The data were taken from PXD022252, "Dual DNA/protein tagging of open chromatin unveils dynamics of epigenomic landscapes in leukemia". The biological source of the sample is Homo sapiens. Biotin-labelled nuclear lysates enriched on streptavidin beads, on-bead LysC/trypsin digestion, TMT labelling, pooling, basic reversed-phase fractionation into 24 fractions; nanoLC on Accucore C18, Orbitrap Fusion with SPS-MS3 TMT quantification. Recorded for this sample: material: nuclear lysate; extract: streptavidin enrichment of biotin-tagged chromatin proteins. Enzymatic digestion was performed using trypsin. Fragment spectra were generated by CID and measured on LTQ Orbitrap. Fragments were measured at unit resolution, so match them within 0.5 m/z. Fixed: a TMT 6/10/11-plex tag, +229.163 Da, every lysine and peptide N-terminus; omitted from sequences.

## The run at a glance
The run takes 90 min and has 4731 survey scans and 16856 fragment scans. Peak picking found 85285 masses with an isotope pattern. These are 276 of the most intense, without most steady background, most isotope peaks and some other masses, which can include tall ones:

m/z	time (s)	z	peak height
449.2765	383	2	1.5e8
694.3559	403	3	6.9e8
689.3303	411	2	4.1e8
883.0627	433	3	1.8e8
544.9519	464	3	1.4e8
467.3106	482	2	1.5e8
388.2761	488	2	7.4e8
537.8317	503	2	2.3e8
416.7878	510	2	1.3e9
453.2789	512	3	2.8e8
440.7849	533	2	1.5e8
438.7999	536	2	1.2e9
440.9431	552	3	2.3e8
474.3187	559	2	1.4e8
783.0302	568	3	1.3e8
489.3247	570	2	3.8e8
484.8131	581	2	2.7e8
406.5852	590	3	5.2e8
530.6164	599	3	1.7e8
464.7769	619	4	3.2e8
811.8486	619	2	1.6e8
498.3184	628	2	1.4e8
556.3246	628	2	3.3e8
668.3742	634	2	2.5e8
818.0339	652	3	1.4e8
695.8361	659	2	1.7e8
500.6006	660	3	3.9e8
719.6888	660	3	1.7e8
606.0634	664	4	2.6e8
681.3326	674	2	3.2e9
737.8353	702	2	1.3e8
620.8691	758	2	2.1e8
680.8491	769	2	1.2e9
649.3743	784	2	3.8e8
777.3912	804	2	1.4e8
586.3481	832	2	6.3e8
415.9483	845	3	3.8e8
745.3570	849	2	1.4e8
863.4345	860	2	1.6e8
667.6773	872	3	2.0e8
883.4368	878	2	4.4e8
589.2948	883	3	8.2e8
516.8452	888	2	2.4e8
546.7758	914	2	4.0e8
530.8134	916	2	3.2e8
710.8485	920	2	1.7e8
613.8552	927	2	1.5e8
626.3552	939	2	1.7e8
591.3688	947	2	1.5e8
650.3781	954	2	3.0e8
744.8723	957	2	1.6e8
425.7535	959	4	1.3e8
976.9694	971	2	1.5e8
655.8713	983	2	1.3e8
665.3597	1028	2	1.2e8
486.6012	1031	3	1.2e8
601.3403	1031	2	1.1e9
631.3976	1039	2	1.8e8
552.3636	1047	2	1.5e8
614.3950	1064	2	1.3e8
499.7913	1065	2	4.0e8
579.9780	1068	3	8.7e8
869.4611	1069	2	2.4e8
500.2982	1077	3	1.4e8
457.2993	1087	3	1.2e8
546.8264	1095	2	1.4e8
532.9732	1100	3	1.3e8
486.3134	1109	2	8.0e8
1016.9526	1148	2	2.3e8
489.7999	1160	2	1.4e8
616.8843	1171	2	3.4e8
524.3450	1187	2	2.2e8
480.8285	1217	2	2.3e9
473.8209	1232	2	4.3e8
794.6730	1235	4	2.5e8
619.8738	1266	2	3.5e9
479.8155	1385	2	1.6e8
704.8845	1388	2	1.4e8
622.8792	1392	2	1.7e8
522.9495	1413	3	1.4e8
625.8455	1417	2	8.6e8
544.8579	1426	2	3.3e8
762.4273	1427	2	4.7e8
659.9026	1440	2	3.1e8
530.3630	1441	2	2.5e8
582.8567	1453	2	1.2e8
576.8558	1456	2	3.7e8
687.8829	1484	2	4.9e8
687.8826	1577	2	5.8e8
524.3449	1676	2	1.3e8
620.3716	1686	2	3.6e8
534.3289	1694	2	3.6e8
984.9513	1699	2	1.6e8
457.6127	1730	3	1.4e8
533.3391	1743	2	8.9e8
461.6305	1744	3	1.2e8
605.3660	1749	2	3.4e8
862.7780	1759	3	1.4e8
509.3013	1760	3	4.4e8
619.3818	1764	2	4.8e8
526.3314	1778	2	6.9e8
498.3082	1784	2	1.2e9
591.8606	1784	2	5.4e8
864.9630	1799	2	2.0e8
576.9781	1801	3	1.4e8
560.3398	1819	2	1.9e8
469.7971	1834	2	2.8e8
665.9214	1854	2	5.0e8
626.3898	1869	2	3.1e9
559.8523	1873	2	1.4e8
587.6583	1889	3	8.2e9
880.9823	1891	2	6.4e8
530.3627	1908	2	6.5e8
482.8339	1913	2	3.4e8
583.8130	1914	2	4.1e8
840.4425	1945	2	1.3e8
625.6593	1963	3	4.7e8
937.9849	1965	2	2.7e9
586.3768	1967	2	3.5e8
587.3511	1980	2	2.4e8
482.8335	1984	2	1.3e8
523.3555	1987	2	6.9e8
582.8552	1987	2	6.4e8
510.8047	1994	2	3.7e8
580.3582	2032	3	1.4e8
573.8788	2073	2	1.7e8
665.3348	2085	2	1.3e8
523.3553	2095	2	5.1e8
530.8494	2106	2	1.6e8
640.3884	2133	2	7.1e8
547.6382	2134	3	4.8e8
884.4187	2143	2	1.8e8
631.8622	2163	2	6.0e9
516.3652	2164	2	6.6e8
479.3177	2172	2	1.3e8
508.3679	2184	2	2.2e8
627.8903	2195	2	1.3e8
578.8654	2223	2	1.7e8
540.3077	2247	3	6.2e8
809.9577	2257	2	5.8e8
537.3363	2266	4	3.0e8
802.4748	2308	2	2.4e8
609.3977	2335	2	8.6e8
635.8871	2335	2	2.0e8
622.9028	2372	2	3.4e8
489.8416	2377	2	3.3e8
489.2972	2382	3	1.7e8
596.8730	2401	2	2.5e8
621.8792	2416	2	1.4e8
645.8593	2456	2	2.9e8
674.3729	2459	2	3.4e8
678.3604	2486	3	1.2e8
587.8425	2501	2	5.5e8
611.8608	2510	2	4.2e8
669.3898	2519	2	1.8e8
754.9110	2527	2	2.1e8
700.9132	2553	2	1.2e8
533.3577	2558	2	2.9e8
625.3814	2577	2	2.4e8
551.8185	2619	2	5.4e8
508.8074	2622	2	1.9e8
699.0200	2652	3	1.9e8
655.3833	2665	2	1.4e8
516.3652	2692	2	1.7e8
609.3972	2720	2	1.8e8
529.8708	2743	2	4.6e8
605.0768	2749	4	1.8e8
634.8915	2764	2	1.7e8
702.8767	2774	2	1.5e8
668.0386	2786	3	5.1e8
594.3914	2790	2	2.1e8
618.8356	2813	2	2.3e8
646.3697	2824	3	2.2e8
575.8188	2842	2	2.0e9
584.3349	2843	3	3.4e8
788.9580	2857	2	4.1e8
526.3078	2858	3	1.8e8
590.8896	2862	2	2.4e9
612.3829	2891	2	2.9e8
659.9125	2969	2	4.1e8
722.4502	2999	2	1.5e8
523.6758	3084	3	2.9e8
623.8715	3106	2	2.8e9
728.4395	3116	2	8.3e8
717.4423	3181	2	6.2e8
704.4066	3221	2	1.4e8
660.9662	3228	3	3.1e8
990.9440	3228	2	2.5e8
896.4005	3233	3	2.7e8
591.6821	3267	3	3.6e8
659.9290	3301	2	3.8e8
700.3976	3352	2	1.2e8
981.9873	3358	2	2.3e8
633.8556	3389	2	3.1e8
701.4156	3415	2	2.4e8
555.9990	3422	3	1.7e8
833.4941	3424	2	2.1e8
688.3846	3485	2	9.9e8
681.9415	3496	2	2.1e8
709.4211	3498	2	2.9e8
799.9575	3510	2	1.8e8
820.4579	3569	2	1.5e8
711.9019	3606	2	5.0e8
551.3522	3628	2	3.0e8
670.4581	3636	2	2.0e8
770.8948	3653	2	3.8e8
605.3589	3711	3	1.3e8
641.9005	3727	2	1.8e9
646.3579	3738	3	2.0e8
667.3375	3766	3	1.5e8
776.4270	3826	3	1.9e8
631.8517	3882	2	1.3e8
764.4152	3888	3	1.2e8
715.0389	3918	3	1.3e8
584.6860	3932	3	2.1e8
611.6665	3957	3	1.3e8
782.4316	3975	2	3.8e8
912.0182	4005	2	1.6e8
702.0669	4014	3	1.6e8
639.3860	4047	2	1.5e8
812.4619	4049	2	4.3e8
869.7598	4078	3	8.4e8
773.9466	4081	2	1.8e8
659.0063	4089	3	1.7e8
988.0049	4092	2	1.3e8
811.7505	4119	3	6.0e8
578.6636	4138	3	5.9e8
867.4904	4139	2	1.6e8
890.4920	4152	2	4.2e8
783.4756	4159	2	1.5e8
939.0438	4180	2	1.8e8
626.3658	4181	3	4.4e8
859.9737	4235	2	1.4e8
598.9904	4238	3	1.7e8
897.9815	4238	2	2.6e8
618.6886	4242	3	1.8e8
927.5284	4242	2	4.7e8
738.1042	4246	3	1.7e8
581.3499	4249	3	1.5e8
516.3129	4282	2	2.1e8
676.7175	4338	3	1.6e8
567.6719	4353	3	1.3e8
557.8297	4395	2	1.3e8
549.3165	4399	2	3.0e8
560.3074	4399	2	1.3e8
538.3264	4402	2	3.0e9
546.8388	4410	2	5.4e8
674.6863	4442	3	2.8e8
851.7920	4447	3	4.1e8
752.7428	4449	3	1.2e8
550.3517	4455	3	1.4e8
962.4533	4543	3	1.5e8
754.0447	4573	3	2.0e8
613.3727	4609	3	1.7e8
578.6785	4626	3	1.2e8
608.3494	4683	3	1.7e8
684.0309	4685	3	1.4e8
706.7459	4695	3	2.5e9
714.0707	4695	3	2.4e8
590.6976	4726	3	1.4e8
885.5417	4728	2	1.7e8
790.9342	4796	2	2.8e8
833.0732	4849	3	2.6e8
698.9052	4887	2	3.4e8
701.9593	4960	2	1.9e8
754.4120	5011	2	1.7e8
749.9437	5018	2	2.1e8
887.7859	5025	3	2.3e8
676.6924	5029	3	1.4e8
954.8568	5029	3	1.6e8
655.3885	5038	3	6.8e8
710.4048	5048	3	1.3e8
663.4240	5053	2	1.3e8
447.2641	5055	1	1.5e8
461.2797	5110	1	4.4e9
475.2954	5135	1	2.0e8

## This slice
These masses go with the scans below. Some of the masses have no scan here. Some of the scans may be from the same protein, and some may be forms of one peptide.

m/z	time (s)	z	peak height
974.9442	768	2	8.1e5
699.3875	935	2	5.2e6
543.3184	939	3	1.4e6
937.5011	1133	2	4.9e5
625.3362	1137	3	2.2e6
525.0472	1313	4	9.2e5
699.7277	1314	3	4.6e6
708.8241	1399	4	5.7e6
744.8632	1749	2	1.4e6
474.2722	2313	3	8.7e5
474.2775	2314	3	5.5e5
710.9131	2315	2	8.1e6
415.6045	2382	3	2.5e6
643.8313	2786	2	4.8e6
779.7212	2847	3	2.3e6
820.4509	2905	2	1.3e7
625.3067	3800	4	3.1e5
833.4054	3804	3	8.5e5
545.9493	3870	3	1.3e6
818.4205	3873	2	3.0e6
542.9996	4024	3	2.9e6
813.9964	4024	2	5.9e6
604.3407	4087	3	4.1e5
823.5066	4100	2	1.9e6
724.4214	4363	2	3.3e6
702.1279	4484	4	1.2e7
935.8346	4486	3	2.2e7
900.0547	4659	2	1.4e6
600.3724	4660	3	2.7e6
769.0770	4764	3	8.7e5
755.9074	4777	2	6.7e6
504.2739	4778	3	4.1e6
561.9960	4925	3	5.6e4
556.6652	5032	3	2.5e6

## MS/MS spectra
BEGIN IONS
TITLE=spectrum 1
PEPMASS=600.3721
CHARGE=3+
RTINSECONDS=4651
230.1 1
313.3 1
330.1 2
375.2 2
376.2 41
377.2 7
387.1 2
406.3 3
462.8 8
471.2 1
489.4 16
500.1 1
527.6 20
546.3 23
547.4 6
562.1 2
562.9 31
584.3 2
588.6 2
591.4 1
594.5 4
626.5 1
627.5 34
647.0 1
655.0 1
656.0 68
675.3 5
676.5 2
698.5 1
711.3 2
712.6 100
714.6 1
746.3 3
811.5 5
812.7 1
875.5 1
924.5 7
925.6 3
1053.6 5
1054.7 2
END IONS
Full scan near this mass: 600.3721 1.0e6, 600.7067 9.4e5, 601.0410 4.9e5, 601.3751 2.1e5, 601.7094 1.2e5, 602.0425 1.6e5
Proposed sequence: QILQVIEAEGLK [near certain, 99%]
Protein: Polycomb group protein ASXL1 (ASXL1, Q8IXJ9)
Marked peaks: 376.2 y_1, 377.2 y_1 13C, 406.3 b_5^2, 462.8 b_6^2, 489.4 y_2, 527.6 b_7^2, 546.3 y_3, 547.4 y_3 13C, 562.9 b_8^2, 594.5 precursor-H2O^3, 627.5 b_9^2, 656.0 b_10^2, 675.3 y_4, 676.5 y_4 13C, 712.6 b_11^2, 746.3 y_5, 811.5 b_5, 875.5 y_6, 924.5 b_6, 925.6 b_6 13C, 1053.6 b_7, 1054.7 b_7 13C

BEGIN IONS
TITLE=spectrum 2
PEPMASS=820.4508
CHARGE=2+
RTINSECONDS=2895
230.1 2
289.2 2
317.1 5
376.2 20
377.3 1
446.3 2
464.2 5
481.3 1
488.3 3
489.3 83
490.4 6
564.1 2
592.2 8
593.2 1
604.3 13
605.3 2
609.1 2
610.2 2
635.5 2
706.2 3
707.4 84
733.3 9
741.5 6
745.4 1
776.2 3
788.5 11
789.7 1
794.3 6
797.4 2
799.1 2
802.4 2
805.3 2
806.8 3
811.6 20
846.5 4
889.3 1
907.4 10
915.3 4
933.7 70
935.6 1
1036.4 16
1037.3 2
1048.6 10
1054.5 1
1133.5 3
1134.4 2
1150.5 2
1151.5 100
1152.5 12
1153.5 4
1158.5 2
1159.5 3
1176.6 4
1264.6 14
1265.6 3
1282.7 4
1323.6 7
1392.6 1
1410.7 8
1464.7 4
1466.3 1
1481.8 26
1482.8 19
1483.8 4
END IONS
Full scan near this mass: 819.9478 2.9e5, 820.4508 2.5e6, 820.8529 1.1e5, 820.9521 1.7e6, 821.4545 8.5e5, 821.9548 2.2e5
Proposed sequence: SFQDSLEDIK [near certain, 99%]
Protein: Shugoshin 1 (SGO1, Q5FBB7)
Marked peaks: 317.1 b_1, 376.2 y_1, 377.3 y_1 13C, 464.2 b_2, 489.3 y_2, 490.4 y_2 13C, 564.1 a_3, 592.2 b_3, 593.2 b_3 13C, 604.3 y_3, 605.3 y_3 13C, 707.4 b_4, 733.3 y_4, 776.2 b_5-H2O, 794.3 b_5, 811.6 precursor-H2O^2, 846.5 y_5, 907.4 b_6, 933.7 y_6, 1036.4 b_7, 1037.3 b_7 13C, 1048.6 y_7, 1133.5 b_8-H2O, 1151.5 b_8, 1152.5 b_8 13C, 1158.5 y_8-H2O, 1159.5 y_8-NH3, 1176.6 y_8, 1264.6 b_9, 1265.6 b_9 13C, 1323.6 y_9

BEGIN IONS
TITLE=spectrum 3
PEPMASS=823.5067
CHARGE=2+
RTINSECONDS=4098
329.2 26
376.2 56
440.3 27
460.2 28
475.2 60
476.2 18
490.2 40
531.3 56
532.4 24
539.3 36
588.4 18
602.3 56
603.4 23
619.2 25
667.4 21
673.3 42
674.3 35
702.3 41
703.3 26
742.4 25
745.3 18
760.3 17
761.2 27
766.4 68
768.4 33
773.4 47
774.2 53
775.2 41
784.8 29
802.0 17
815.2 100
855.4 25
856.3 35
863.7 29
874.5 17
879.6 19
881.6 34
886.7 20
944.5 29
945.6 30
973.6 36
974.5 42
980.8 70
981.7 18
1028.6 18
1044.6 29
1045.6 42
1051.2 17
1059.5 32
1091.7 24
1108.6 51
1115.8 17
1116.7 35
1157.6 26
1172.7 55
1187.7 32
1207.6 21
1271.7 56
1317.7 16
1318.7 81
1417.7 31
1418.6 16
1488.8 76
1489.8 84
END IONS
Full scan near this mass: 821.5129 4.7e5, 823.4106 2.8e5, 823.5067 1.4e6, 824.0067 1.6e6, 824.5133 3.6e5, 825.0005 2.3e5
Proposed sequence: VMAAASIANIVK [near certain, 99%]
Protein: T-complex protein 1 subunit alpha (TCP1, P17987)
Marked peaks: 329.2 b_1, 376.2 y_1, 460.2 b_2, 475.2 y_2, 476.2 y_2 13C, 531.3 b_3, 532.4 b_3 13C, 588.4 y_3, 602.3 b_4, 603.4 b_4 13C, 673.3 b_5, 702.3 y_4, 742.4 b_6-H2O, 760.3 b_6, 773.4 y_5, 855.4 b_7-H2O, 886.7 y_6, 944.5 b_8, 973.6 y_7, 1044.6 y_8, 1115.8 y_9, 1317.7 y_11

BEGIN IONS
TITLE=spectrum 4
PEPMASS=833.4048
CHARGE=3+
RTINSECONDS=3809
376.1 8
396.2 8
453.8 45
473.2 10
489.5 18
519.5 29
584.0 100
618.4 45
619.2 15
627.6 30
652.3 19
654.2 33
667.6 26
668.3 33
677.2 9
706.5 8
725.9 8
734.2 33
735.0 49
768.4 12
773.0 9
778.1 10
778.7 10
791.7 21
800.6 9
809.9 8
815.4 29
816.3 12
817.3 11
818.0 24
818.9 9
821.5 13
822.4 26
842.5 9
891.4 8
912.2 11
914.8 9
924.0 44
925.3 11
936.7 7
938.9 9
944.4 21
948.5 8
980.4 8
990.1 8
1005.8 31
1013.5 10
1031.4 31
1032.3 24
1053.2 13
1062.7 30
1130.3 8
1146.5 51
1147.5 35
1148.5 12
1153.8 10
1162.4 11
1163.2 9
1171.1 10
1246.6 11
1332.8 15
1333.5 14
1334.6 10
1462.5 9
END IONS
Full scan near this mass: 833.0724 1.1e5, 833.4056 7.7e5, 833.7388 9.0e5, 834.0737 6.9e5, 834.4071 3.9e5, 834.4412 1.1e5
Proposed sequence: PITLHDMESVDSEYYNSLR [near certain, 99%]
Protein: a variant or close relative of E3 ubiquitin-protein ligase NEDD4-like (NEDD4L, Q96PU5)
Marked peaks: 396.2 b_5^2, 453.8 b_6^2, 489.5 y_4, 519.5 b_7^2, 584.0 b_8^2, 618.4 b_9-H2O^2, 627.6 b_9^2, 652.3 y_5, 677.2 b_10^2, 734.2 b_11^2, 778.1 b_12^2, 815.4 y_6, 816.3 y_6 13C, 842.5 b_13^2, 924.0 b_14^2, 944.4 y_7, 1005.8 b_15^2, 1013.5 y_8-H2O, 1031.4 y_8, 1032.3 y_8 13C, 1062.7 b_16^2, 1146.5 y_9, 1147.5 y_9 13C, 1153.8 b_18-H2O^2, 1332.8 y_11

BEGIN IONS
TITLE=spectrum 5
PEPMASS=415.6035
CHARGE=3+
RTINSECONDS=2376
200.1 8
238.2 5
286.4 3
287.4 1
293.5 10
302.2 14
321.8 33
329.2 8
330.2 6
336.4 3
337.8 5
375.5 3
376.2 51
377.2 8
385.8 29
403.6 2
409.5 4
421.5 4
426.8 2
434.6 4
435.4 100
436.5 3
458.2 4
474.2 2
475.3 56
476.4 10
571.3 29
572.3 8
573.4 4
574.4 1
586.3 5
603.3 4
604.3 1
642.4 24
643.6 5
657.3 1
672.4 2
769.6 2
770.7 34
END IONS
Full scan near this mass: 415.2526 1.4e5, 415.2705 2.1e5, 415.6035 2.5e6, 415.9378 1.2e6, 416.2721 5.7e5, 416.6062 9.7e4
Proposed sequence: DILAQVK [near certain, 99%]
Protein: Insulin-like growth factor 2 mRNA-binding protein 1 (IGF2BP1, Q9NZI8) (or a close relative)
Marked peaks: 238.2 y_2^2, 302.2 y_3^2, 321.8 b_4^2, 337.8 y_4^2, 376.2 y_1, 377.2 y_1 13C, 385.8 b_5^2, 435.4 b_6^2, 475.3 y_2, 476.4 y_2 13C, 571.3 b_3, 572.3 b_3 13C, 586.3 y_3-NH3, 603.3 y_3, 604.3 y_3 13C, 642.4 b_4, 643.6 b_4 13C

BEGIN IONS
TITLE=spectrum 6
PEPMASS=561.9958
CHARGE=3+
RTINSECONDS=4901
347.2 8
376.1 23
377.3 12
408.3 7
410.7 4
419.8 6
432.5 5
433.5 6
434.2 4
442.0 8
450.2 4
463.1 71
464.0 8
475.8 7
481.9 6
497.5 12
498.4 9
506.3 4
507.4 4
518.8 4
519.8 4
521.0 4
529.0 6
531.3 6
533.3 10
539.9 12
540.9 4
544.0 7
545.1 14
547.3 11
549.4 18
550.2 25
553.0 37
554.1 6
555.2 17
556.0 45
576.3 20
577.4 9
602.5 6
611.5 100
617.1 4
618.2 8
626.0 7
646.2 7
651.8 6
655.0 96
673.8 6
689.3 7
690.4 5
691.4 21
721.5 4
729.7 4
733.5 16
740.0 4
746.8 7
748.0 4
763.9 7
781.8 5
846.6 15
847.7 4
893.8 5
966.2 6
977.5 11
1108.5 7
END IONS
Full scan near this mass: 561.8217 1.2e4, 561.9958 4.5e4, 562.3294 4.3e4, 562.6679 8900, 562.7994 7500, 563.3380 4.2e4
Proposed sequence: LFSGVLM[+15.9949]DLSK [near certain, 99%]
Protein: PWWP domain-containing protein 2A (PWWP2A, Q96N64)
Marked peaks: 376.1 y_1, 419.8 y_5^2, 463.1 y_2, 464.0 y_2 13C, 497.5 b_7^2, 549.4 a_3, 555.2 b_8^2, 556.0 precursor-H2O^3, 576.3 y_3, 611.5 b_9^2, 655.0 b_10^2, 691.4 y_4, 733.5 b_5, 846.6 b_6, 847.7 b_6 13C, 1108.5 b_8

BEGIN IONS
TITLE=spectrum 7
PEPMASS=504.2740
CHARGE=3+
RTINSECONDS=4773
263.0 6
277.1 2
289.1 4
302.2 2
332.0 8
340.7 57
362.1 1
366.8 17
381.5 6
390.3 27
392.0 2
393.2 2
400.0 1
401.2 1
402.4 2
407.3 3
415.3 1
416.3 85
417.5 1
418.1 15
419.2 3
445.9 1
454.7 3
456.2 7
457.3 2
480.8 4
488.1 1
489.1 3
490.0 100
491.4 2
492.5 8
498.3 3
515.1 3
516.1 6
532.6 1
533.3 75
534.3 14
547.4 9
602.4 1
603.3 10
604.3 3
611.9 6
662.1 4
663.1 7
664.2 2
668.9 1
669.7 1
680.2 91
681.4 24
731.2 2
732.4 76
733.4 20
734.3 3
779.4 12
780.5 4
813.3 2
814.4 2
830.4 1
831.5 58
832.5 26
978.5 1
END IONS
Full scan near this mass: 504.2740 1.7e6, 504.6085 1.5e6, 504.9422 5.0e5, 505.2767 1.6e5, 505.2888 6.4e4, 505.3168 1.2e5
Proposed sequence: LLFEVFDENR [near certain, 99%]
Protein: E3 ubiquitin-protein ligase NEDD4-like (NEDD4L, Q96PU5) (or a close relative)
Marked peaks: 289.1 y_2, 332.0 y_5-NH3^2 or y_5-H2O^2, 340.7 y_5^2, 366.8 b_4^2, 390.3 y_6^2, 407.3 b_5-H2O^2, 416.3 b_5^2, 418.1 y_3, 419.2 y_3 13C, 454.7 y_7^2, 456.2 b_2, 457.3 b_2 13C, 480.8 b_6-H2O^2, 490.0 b_6^2, 515.1 y_4-H2O, 516.1 y_4-NH3, 533.3 y_4, 534.3 y_4 13C, 547.4 b_7^2, 603.3 b_3, 604.3 b_3 13C, 611.9 b_8^2, 680.2 y_5, 681.4 y_5 13C, 732.4 b_4, 733.4 b_4 13C, 779.4 y_6, 780.5 y_6 13C, 831.5 b_5, 832.5 b_5 13C, 978.5 b_6

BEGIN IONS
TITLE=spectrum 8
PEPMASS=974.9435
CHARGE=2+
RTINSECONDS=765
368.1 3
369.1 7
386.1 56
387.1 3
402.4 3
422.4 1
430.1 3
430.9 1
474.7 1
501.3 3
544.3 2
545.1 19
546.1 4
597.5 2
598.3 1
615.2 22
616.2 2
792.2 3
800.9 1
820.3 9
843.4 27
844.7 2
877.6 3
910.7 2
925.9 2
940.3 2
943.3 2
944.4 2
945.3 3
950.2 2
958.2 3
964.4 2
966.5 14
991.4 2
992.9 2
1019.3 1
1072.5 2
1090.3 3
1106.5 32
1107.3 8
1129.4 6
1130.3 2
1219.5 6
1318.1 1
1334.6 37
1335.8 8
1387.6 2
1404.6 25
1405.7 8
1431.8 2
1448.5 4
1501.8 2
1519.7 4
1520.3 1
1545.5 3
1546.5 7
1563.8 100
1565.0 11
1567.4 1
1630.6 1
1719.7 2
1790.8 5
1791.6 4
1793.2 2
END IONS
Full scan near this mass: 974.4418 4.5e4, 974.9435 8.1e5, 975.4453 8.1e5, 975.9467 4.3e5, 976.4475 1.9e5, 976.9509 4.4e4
Proposed sequence: AEDFQGNDLDNDPNR [near certain, 99%]
Protein: Protein SSX2 (SSX2, Q16385)
Marked peaks: 368.1 y_3-H2O, 369.1 y_3-NH3, 386.1 y_3, 387.1 y_3 13C, 402.4 a_2, 430.1 b_2, 501.3 y_4, 545.1 b_3, 546.1 b_3 13C, 615.2 y_5, 616.2 y_5 13C, 820.3 b_5, 843.4 y_7, 958.2 y_8, 991.4 b_7, 1106.5 b_8, 1107.3 b_8 13C, 1129.4 y_10, 1130.3 y_10 13C, 1219.5 b_9, 1334.6 b_10, 1335.8 b_10 13C, 1404.6 y_12, 1405.7 y_12 13C, 1448.5 b_11, 1519.7 y_13, 1545.5 b_12-H2O, 1546.5 b_12-NH3, 1563.8 b_12

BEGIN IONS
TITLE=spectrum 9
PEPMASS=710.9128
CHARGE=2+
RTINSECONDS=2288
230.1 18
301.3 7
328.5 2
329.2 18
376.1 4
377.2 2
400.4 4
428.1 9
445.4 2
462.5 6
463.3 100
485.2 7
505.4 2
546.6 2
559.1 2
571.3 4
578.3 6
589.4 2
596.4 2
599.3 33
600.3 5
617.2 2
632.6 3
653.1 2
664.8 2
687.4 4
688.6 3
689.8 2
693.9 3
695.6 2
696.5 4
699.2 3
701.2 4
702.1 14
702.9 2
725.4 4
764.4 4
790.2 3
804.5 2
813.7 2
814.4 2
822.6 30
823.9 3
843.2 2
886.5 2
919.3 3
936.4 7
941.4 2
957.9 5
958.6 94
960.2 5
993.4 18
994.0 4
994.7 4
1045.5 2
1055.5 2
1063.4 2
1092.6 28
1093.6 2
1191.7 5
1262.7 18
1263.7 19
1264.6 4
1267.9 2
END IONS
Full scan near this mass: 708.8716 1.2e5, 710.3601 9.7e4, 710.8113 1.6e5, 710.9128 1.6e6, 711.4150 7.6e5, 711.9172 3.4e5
Proposed sequence: VVGNPFDSK [near certain, 99%]
Protein: Aldehyde dehydrogenase, mitochondrial (ALDH2, P05091)
Marked peaks: 301.3 a_1, 329.2 b_1, 376.1 y_1, 400.4 a_2, 428.1 b_2, 463.3 y_2, 485.2 b_3, 578.3 y_3, 599.3 b_4, 600.3 b_4 13C, 696.5 b_5, 702.1 precursor-H2O^2, 725.4 y_4, 804.5 y_5-H2O, 822.6 y_5, 919.3 y_6-NH3, 936.4 y_6, 941.4 b_7-NH3, 958.6 b_7, 993.4 y_7, 1045.5 b_8, 1092.6 y_8, 1093.6 y_8 13C

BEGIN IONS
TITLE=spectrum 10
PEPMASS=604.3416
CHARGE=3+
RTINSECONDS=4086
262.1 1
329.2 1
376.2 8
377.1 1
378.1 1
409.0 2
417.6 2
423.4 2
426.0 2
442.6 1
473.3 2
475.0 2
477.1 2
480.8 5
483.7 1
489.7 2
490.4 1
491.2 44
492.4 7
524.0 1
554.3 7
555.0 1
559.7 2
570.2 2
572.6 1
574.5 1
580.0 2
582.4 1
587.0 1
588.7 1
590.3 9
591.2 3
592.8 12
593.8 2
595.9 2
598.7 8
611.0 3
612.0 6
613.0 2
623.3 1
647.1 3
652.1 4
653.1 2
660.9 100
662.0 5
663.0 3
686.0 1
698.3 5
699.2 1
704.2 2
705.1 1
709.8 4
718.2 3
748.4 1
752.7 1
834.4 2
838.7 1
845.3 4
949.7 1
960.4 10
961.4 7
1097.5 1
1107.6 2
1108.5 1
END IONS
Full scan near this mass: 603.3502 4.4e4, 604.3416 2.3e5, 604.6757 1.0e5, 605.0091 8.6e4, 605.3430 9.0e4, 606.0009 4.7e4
Proposed sequence: VLQQFDFNVDK [near certain, 99%]
Protein: SPATS2-like protein (SPATS2L, Q9NUQ6)
Marked peaks: 376.2 y_1, 377.1 y_1 13C, 426.0 y_5^2, 480.8 b_6^2, 491.2 y_2, 492.4 y_2 13C, 554.3 b_7^2, 570.2 b_3, 590.3 y_3, 591.2 y_3 13C, 598.7 precursor-H2O^3, 660.9 b_9^2, 698.3 b_4, 699.2 b_4 13C, 704.2 y_4, 705.1 y_4 13C, 718.2 b_10^2, 834.4 y_5-NH3, 845.3 b_5, 960.4 b_6, 961.4 b_6 13C

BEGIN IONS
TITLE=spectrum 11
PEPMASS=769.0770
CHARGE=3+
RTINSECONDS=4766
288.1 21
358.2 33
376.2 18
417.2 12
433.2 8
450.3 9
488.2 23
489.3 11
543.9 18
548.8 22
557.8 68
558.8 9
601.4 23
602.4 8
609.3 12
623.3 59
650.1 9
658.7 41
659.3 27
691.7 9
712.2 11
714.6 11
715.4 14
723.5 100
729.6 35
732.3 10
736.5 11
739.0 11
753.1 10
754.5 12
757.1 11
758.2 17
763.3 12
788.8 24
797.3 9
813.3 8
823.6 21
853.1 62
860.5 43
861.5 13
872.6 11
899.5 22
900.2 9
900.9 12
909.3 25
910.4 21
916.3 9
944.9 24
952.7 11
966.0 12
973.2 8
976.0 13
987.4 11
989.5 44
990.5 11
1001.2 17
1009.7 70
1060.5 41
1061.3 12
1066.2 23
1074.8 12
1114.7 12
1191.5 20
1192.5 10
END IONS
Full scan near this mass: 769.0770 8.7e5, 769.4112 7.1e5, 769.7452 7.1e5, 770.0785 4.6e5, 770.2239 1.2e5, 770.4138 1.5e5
Proposed sequence: RLTDLASQMAEMQLAELR [near certain, 99%]
Protein: SPATS2-like protein (SPATS2L, Q9NUQ6)
Marked peaks: 288.1 y_2, 358.2 a_1 or b_4^2, 417.2 y_3, 450.3 b_6^2, 488.2 y_4, 557.8 b_8^2, 601.4 y_5, 602.4 y_5 13C, 623.3 b_9^2, 658.7 b_10^2, 715.4 b_4, 723.5 b_11^2, 729.6 y_6, 763.3 precursor-H2O^3, 788.8 b_12^2, 853.1 b_13^2, 860.5 y_7, 861.5 y_7 13C, 899.5 b_6, 909.3 b_14^2, 944.9 b_15^2, 989.5 y_8, 990.5 y_8 13C, 1009.7 b_16^2, 1060.5 y_9, 1061.3 y_9 13C, 1066.2 b_17^2, 1114.7 b_8, 1191.5 y_10, 1192.5 y_10 13C

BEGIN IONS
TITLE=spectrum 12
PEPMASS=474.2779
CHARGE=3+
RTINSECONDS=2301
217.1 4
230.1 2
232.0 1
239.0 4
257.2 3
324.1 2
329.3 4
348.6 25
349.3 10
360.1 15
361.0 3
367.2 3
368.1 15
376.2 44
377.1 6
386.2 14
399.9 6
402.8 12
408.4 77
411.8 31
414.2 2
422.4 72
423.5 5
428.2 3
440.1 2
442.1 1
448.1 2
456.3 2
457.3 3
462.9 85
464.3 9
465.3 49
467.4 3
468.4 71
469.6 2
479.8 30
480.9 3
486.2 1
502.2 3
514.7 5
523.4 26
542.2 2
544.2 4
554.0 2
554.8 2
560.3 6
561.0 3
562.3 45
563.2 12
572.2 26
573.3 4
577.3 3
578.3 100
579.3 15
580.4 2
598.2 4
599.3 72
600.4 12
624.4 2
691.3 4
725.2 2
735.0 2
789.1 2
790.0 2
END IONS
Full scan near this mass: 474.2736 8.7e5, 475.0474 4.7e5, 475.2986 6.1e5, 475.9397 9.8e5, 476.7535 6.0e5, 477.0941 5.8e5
The same neutral mass as scan 9, in a different charge state and at about the same time. Shared peaks include scan 9's b_1, b_2, b_4, y_1 and y_3.
Proposed sequence: VVGNPFDSK [near certain, 99%]
Protein: Aldehyde dehydrogenase, mitochondrial (ALDH2, P05091)
Marked peaks: 329.3 b_1, 348.6 b_5^2, 376.2 y_1, 377.1 y_1 13C, 402.8 y_5-H2O^2, 411.8 y_5^2, 422.4 b_6^2, 428.2 b_2, 457.3 a_3, 468.4 precursor-H2O^3, 479.8 b_7^2, 523.4 b_8^2, 560.3 y_3-H2O, 578.3 y_3, 579.3 y_3 13C, 599.3 b_4, 600.4 b_4 13C

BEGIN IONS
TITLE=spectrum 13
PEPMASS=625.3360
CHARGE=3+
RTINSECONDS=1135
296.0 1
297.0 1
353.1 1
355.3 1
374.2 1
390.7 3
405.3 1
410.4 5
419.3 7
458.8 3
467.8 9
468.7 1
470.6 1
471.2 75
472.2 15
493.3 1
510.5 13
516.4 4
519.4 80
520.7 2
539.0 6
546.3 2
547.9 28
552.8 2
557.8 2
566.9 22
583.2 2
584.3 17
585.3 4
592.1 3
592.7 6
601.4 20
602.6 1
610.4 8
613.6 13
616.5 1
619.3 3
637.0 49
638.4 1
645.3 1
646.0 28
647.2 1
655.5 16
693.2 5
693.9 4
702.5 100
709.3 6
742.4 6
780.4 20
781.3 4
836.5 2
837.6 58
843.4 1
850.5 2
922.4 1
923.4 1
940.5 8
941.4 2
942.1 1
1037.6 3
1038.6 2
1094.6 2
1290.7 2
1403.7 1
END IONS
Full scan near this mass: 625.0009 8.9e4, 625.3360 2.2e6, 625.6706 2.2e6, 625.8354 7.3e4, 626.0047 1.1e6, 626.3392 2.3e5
Proposed sequence: ASGTYAGPPTSALPAQR [near certain, 99%]
Protein: Transcription factor Gibbin (AHDC1, Q5TGY3)
Marked peaks: 458.8 b_8-H2O^2, 467.8 b_8^2, 471.2 y_4, 472.2 y_4 13C, 510.5 y_10-H2O^2, 516.4 b_9^2, 519.4 y_10^2, 539.0 y_11-H2O^2, 546.3 b_4, 547.9 y_11^2, 566.9 b_10^2, 584.3 y_5, 585.3 y_5 13C, 601.4 b_11-H2O^2, 610.4 b_11^2, 637.0 b_12-H2O^2, 646.0 b_12^2, 655.5 y_6, 702.5 b_13^2, 709.3 b_5, 742.4 y_7, 780.4 b_6, 781.3 b_6 13C, 837.6 b_7, 940.5 y_9, 941.4 y_9 13C, 1037.6 y_10, 1038.6 y_10 13C, 1094.6 y_11, 1403.7 b_13

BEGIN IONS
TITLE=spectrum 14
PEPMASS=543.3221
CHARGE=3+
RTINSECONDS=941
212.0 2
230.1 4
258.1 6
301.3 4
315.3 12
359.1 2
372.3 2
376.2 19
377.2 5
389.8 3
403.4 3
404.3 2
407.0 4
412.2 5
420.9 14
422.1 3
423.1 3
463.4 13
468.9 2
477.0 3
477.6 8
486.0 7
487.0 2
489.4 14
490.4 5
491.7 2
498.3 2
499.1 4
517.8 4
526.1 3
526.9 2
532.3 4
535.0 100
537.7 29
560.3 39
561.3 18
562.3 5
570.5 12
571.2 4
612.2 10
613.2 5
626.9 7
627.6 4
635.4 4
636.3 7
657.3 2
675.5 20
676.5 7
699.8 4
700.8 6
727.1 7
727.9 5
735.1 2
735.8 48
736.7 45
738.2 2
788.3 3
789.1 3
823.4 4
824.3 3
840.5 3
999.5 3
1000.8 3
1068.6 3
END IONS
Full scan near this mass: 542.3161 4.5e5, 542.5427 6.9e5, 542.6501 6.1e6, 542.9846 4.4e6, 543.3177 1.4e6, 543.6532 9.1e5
Proposed sequence: ERNPNIDALK [near certain, 99%]
Protein: Microtubule-actin cross-linking factor 1, isoforms 1/2/3/4/5 (MACF1, Q9UPN3)
Marked peaks: 315.3 b_3^2, 359.1 b_1, 376.2 y_1, 377.2 y_1 13C, 420.9 b_5^2, 489.4 y_2, 490.4 y_2 13C, 535.0 b_7^2, 537.7 precursor-H2O^3, 560.3 y_3, 561.3 y_3 13C, 570.5 b_8^2, 612.2 b_3-NH3, 635.4 y_9^2, 675.5 y_4, 676.5 y_4 13C, 788.3 y_5, 840.5 b_5, 999.5 y_7, 1068.6 b_7

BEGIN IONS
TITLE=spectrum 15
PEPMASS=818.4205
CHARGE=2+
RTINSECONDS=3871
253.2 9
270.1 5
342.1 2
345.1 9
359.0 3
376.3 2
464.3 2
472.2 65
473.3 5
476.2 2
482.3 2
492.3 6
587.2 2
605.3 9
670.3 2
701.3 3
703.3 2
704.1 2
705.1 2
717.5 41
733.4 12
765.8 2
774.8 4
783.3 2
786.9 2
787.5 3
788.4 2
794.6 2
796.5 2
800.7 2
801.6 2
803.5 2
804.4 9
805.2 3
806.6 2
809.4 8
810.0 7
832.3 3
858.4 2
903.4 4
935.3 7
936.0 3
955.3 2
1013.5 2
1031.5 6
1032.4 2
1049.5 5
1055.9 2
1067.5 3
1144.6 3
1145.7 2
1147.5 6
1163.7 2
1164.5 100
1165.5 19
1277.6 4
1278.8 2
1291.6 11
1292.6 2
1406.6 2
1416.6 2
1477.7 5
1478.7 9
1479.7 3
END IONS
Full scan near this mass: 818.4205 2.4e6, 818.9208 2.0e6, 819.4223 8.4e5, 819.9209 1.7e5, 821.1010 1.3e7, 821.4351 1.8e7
Proposed sequence: DFLQAMNDIRPS [near certain, 99%]
Protein: ATPase family gene 2 protein homolog A (AFG2A, Q8NB90)
Marked peaks: 345.1 b_1, 472.2 y_4, 473.3 y_4 13C, 492.3 b_2, 605.3 b_3, 701.3 y_6, 717.5 b_10^2, 733.4 b_4, 787.5 b_5-NH3, 804.4 b_5, 809.4 precursor-H2O^2, 832.3 y_7, 903.4 y_8, 935.3 b_6, 1013.5 y_9-H2O, 1049.5 b_7, 1144.6 y_10, 1145.7 y_10 13C, 1147.5 b_8-NH3, 1164.5 b_8, 1165.5 b_8 13C, 1277.6 b_9, 1278.8 b_9 13C, 1291.6 y_11, 1292.6 y_11 13C, 1416.6 b_10-NH3

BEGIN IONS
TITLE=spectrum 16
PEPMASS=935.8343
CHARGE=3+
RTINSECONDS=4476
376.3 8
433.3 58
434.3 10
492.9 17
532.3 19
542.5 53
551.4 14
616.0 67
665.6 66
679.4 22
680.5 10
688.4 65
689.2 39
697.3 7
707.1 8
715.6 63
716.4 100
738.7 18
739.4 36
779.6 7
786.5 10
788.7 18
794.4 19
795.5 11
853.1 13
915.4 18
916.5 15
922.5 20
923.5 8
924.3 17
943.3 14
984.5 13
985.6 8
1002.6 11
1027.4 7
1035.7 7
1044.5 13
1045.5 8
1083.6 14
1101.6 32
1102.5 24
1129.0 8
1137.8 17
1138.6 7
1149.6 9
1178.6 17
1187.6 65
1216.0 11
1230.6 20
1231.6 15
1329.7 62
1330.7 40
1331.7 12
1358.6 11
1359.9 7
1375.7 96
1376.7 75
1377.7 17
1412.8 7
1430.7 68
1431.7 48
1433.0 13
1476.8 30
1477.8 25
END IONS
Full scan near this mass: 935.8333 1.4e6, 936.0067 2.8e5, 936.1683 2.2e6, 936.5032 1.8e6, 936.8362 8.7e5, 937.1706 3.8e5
Proposed sequence: IVSGEAESVEVTPENLQDFVGK [near certain, 99%]
Protein: Lon protease homolog, mitochondrial (LONP1, P36776)
Marked peaks: 376.3 y_1, 433.3 y_2, 434.3 y_2 13C, 532.3 y_3, 551.4 b_9^2, 665.6 b_11^2, 679.4 y_4, 680.5 y_4 13C, 688.4 y_10^2, 697.3 b_5-H2O, 707.1 b_12-H2O^2, 738.7 y_11^2, 779.6 y_12-H2O^2, 786.5 b_6, 788.7 y_12^2, 794.4 y_5, 795.5 y_5 13C, 853.1 y_13^2, 915.4 b_7, 922.5 y_6, 923.5 y_6 13C, 984.5 b_8-H2O, 985.6 b_8-H2O 13C, 1002.6 b_8, 1035.7 y_7, 1083.6 b_9-H2O, 1101.6 b_9, 1102.5 b_9 13C, 1137.8 b_19^2, 1149.6 y_8, 1187.6 b_20^2, 1216.0 b_21^2, 1230.6 b_10, 1231.6 b_10 13C, 1329.7 b_11, 1330.7 b_11 13C, 1358.6 y_10-NH3, 1375.7 y_10, 1376.7 y_10 13C, 1412.8 b_12-H2O, 1430.7 b_12, 1431.7 b_12 13C, 1476.8 y_11, 1477.8 y_11 13C

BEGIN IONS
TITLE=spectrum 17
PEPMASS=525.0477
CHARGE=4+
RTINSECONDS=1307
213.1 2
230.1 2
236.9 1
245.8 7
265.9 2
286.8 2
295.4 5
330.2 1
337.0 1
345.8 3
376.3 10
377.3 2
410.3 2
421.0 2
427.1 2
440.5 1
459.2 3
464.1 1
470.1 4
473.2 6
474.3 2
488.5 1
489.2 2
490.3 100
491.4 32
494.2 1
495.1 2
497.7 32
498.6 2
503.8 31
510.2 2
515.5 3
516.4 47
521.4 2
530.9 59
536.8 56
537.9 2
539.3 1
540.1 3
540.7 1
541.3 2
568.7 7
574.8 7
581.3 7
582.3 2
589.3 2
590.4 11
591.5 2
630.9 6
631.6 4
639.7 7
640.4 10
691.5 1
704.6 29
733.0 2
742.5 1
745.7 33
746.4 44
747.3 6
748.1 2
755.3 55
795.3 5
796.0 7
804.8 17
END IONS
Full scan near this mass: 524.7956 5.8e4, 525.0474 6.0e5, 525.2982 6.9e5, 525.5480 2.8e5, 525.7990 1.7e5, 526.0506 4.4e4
Proposed sequence: NDVLAHQATVETVNK [near certain, 99%]
Protein: Microtubule-actin cross-linking factor 1, isoforms 1/2/3/4/5 (MACF1, Q9UPN3)
Marked peaks: 376.3 y_1, 377.3 y_1 13C, 459.2 b_2, 490.3 y_2, 491.4 y_2 13C, 510.2 y_7^2, 530.9 b_8-H2O^2, 590.4 b_9^2, 704.6 b_11^2, 755.3 b_12^2, 804.8 b_13^2

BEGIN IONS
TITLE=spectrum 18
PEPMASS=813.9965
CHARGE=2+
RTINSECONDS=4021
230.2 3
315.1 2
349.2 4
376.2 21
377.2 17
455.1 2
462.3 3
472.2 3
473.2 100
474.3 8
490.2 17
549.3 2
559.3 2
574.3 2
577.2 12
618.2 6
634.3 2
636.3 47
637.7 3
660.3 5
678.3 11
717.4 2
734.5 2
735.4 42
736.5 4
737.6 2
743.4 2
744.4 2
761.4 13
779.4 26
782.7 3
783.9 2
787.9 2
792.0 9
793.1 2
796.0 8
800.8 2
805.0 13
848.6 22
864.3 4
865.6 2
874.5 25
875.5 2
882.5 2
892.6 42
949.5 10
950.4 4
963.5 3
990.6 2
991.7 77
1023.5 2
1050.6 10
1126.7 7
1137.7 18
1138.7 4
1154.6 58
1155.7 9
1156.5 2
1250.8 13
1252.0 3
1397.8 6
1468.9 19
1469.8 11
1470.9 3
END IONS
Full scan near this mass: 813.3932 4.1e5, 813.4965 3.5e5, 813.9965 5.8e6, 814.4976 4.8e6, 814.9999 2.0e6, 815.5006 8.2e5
Proposed sequence: FLSTTIVYPK [near certain, 99%]
Protein: Refilin-B (RFLNB, Q8N5W9)
Marked peaks: 349.2 a_1, 376.2 y_1, 377.2 b_1, 462.3 a_2, 472.2 b_2-H2O, 473.2 y_2, 474.3 y_2 13C, 490.2 b_2, 549.3 a_3, 559.3 b_3-H2O, 577.2 b_3, 618.2 y_3-H2O, 636.3 y_3, 660.3 b_4-H2O, 678.3 b_4, 717.4 y_4-H2O, 735.4 y_4, 736.5 y_4 13C, 761.4 b_5-H2O, 779.4 b_5, 805.0 precursor-H2O^2, 848.6 y_5, 874.5 b_6-H2O, 875.5 b_6-H2O 13C, 892.6 b_6, 949.5 y_6, 950.4 y_6 13C, 963.5 a_7, 991.7 b_7, 1050.6 y_7, 1126.7 a_8, 1137.7 y_8, 1138.7 y_8 13C, 1154.6 b_8, 1155.7 b_8 13C, 1250.8 y_9

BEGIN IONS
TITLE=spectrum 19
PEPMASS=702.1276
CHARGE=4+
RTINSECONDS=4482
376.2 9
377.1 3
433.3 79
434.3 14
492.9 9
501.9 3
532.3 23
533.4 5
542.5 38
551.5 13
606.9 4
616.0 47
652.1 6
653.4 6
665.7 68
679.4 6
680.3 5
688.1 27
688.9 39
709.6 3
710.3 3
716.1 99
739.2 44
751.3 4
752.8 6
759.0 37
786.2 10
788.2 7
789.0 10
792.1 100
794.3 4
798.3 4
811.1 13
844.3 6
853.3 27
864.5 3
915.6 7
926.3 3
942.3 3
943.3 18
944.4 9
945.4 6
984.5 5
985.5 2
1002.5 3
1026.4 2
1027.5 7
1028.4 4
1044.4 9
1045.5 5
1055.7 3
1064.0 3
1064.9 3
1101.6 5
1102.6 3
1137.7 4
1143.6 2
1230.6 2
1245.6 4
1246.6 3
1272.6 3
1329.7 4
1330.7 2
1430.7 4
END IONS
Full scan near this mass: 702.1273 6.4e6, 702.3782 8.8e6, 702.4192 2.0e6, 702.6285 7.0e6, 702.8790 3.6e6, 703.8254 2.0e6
Same neutral mass as scan 16, at another charge and at about the same time. Shared peaks include scan 16's b_19^2, y_1, y_2, y_3, y_4, y_10^2, y_11^2 and y_13^2.
Proposed sequence: IVSGEAESVEVTPENLQDFVGK [near certain, 99%]
Protein: Lon protease homolog, mitochondrial (LONP1, P36776)
Marked peaks: 376.2 y_1, 377.1 y_1 13C, 433.3 y_2, 434.3 y_2 13C, 532.3 y_3, 533.4 y_3 13C, 551.5 b_9^2, 616.0 b_10^2, 665.7 b_11^2, 679.4 y_4, 688.1 y_10^2, 716.1 b_12^2, 739.2 y_11^2, 786.2 b_6, 853.3 y_13^2, 915.6 b_7, 984.5 b_8-H2O, 985.5 b_8-H2O 13C, 1002.5 b_8, 1064.0 b_18^2, 1101.6 b_9, 1102.6 b_9 13C, 1137.7 b_19^2, 1230.6 b_10, 1329.7 b_11, 1330.7 b_11 13C, 1430.7 b_12

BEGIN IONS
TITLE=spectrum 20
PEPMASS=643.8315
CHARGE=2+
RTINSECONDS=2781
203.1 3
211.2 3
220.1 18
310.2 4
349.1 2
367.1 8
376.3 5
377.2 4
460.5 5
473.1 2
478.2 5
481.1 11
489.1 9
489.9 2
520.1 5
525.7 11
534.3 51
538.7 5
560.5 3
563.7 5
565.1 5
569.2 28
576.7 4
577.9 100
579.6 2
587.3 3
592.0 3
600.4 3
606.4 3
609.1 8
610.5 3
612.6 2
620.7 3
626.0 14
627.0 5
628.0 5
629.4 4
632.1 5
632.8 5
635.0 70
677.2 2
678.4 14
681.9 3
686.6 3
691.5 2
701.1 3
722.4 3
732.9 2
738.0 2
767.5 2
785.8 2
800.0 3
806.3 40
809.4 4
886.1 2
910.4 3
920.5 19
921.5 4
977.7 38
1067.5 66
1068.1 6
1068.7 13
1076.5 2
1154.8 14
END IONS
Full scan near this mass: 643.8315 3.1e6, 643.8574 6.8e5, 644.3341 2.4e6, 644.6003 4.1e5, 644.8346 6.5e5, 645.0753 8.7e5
Proposed sequence: FTSLQNFSN [near certain, 99%]
Protein: Cell division cycle protein 27 homolog (CDC27, P30260)
Marked peaks: 203.1 y_2-NH3, 220.1 y_2, 367.1 y_3, 478.2 b_2, 481.1 y_4, 609.1 y_5, 635.0 precursor-H2O^2, 678.4 b_4, 722.4 y_6, 806.3 b_5, 809.4 y_7, 910.4 y_8, 920.5 b_6, 921.5 b_6 13C, 1067.5 b_7, 1154.8 b_8

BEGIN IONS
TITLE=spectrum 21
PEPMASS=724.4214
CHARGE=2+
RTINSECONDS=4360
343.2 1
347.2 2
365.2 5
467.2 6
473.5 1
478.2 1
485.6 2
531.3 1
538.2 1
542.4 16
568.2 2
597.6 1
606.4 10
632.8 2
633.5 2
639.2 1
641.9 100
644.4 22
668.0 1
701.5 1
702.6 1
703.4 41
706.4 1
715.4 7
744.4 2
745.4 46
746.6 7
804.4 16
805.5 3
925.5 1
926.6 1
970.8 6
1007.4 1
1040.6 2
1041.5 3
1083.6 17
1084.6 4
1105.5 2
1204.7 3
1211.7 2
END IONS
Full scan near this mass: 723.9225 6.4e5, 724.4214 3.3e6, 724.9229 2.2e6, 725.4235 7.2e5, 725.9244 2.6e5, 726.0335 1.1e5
Proposed sequence: ISTITPQIQAF [near certain, 99%]
Protein: Cell division cycle protein 27 homolog (CDC27, P30260)
Marked peaks: 347.2 y_3-H2O, 365.2 y_3, 606.4 y_5, 644.4 b_4, 703.4 y_6, 715.4 precursor-H2O^2, 745.4 b_5, 804.4 y_7, 805.5 y_7 13C, 970.8 b_7, 1083.6 b_8, 1084.6 b_8 13C

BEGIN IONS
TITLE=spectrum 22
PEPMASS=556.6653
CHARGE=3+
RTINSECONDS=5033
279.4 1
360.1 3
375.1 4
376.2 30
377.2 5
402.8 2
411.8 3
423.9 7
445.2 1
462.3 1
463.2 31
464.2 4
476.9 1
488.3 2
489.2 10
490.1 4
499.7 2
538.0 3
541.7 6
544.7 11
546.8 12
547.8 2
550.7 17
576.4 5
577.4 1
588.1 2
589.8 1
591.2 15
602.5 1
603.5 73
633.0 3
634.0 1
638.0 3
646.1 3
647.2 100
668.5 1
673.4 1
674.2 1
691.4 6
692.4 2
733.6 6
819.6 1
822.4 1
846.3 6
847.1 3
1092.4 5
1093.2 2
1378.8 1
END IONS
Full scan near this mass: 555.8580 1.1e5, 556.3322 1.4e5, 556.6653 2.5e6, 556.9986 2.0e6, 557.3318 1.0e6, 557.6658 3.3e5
Compared with scan 6, the neutral mass is about 15.99 Da lighter. Recurring here: that scan's b_6, y_1, y_2, y_3 and y_4. Moved by the same mass, divided by the ion's charge: scan 6's b_7^2 to 489.2, b_8 to 1092.4, b_9^2 to 603.5, b_10^2 to 647.2, y_5^2 to 411.8.
Proposed sequence: LFSGVLMDLSK [near certain, 99%]
Protein: PWWP domain-containing protein 2A (PWWP2A, Q96N64)
Marked peaks: 376.2 y_1, 377.2 y_1 13C, 402.8 y_5-H2O^2, 411.8 y_5^2, 423.9 b_6^2, 463.2 y_2, 464.2 y_2 13C, 489.2 b_7^2, 550.7 precursor-H2O^3, 576.4 y_3, 603.5 b_9^2, 638.0 b_10-H2O^2, 647.2 b_10^2, 691.4 y_4, 692.4 y_4 13C, 822.4 y_5, 846.3 b_6, 847.1 b_6 13C, 1092.4 b_8

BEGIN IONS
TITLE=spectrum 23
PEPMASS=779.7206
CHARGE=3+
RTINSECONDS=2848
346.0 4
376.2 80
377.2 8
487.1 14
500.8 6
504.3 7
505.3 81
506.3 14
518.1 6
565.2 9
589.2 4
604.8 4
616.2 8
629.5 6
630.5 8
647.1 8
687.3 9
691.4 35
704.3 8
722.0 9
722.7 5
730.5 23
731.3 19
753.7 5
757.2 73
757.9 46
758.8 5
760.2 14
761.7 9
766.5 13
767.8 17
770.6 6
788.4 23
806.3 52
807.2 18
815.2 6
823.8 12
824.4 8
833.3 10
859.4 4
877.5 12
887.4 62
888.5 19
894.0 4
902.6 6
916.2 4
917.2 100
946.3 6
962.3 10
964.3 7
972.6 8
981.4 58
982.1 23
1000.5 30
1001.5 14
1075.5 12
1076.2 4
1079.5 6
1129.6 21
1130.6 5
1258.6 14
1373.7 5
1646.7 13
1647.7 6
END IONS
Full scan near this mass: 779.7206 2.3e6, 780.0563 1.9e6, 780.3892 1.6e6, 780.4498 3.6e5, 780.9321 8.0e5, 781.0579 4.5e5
Proposed sequence: QEETAVLEEDSADWEK [near certain, 99%]
Protein: Synapse-associated protein 1 (SYAP1, Q96A49)
Marked peaks: 376.2 y_1, 377.2 y_1 13C, 487.1 b_2, 505.3 y_2, 506.3 y_2 13C, 565.2 b_8^2, 604.8 y_8^2, 616.2 b_3, 687.3 b_10^2, 691.4 y_3, 722.0 b_11-H2O^2, 731.3 b_11^2, 757.2 b_12-H2O^2, 766.5 b_12^2 or y_11-H2O^2, 788.4 b_5, 806.3 y_4, 807.2 y_4 13C, 823.8 b_13^2, 877.5 y_5, 887.4 b_6, 888.5 b_6 13C, 917.2 b_14^2, 964.3 y_6, 981.4 b_15^2, 1000.5 b_7, 1001.5 b_7 13C, 1079.5 y_7, 1129.6 b_8, 1130.6 b_8 13C, 1258.6 b_9, 1373.7 b_10, 1646.7 b_13, 1647.7 b_13 13C

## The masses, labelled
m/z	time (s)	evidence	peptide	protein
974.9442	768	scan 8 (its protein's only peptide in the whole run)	AEDFQGNDLDNDPNR	SSX2 (rests on one peptide)
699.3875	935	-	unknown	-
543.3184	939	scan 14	ERNPNIDALK	MACF1
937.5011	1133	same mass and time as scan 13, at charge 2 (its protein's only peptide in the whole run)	ASGTYAGPPTSALPAQR	AHDC1 (rests on one peptide)
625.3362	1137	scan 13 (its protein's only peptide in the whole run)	ASGTYAGPPTSALPAQR	AHDC1 (rests on one peptide)
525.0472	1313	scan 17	NDVLAHQATVETVNK	MACF1
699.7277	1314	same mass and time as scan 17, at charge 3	NDVLAHQATVETVNK	MACF1
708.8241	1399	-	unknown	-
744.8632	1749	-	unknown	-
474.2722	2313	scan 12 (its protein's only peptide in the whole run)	VVGNPFDSK	ALDH2 (rests on one peptide)
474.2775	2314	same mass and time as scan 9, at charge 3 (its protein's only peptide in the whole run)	VVGNPFDSK	ALDH2 (rests on one peptide)
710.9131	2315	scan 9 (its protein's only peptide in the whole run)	VVGNPFDSK	ALDH2 (rests on one peptide)
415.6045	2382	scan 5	DILAQVK	IGF2BP1 (or a close relative)
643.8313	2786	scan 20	FTSLQNFSN	CDC27
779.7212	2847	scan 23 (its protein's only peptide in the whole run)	QEETAVLEEDSADWEK	SYAP1 (rests on one peptide)
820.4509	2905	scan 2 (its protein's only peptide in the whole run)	SFQDSLEDIK	SGO1 (rests on one peptide)
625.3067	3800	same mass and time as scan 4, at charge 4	PITLHDMESVDSEYYNSLR	a variant or close relative of NEDD4L
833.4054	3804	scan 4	PITLHDMESVDSEYYNSLR	a variant or close relative of NEDD4L
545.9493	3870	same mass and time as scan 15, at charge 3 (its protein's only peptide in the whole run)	DFLQAMNDIRPS	AFG2A (rests on one peptide)
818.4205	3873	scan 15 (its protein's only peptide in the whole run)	DFLQAMNDIRPS	AFG2A (rests on one peptide)
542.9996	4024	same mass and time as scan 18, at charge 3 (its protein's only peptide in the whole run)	FLSTTIVYPK	RFLNB (rests on one peptide)
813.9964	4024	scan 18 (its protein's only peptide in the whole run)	FLSTTIVYPK	RFLNB (rests on one peptide)
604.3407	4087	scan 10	VLQQFDFNVDK	SPATS2L
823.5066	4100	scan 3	VMAAASIANIVK	TCP1
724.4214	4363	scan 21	ISTITPQIQAF	CDC27
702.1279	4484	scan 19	IVSGEAESVEVTPENLQDFVGK	LONP1
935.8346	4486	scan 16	IVSGEAESVEVTPENLQDFVGK	LONP1
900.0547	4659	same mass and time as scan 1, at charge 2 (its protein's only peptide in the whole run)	QILQVIEAEGLK	ASXL1 (rests on one peptide)
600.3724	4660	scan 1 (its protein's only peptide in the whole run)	QILQVIEAEGLK	ASXL1 (rests on one peptide)
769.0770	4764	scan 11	RLTDLASQMAEMQLAELR	SPATS2L
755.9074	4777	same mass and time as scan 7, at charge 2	LLFEVFDENR	NEDD4L (or a close relative)
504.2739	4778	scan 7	LLFEVFDENR	NEDD4L (or a close relative)
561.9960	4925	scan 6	LFSGVLM[+15.9949]DLSK	PWWP2A
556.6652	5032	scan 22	LFSGVLMDLSK	PWWP2A

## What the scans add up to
- Scans 4 and 7: 2 peptides of E3 ubiquitin-protein ligase NEDD4-like (NEDD4L, Q96PU5) or of its close relatives.
- Scans 10 and 11: 2 peptides of SPATS2-like protein (SPATS2L, Q9NUQ6). These scans cover residues 32-42 and 298-315 of its 558 residues.
- Scans 14 and 17: 2 peptides of Microtubule-actin cross-linking factor 1, isoforms 1/2/3/4/5 (MACF1, Q9UPN3). These scans cover residues 2092-2101 and 6271-6285 of its 7388 residues.
- Scans 20 and 21: 2 peptides of Cell division cycle protein 27 homolog (CDC27, P30260). These scans cover residues 170-178 and 442-452 of its 824 residues.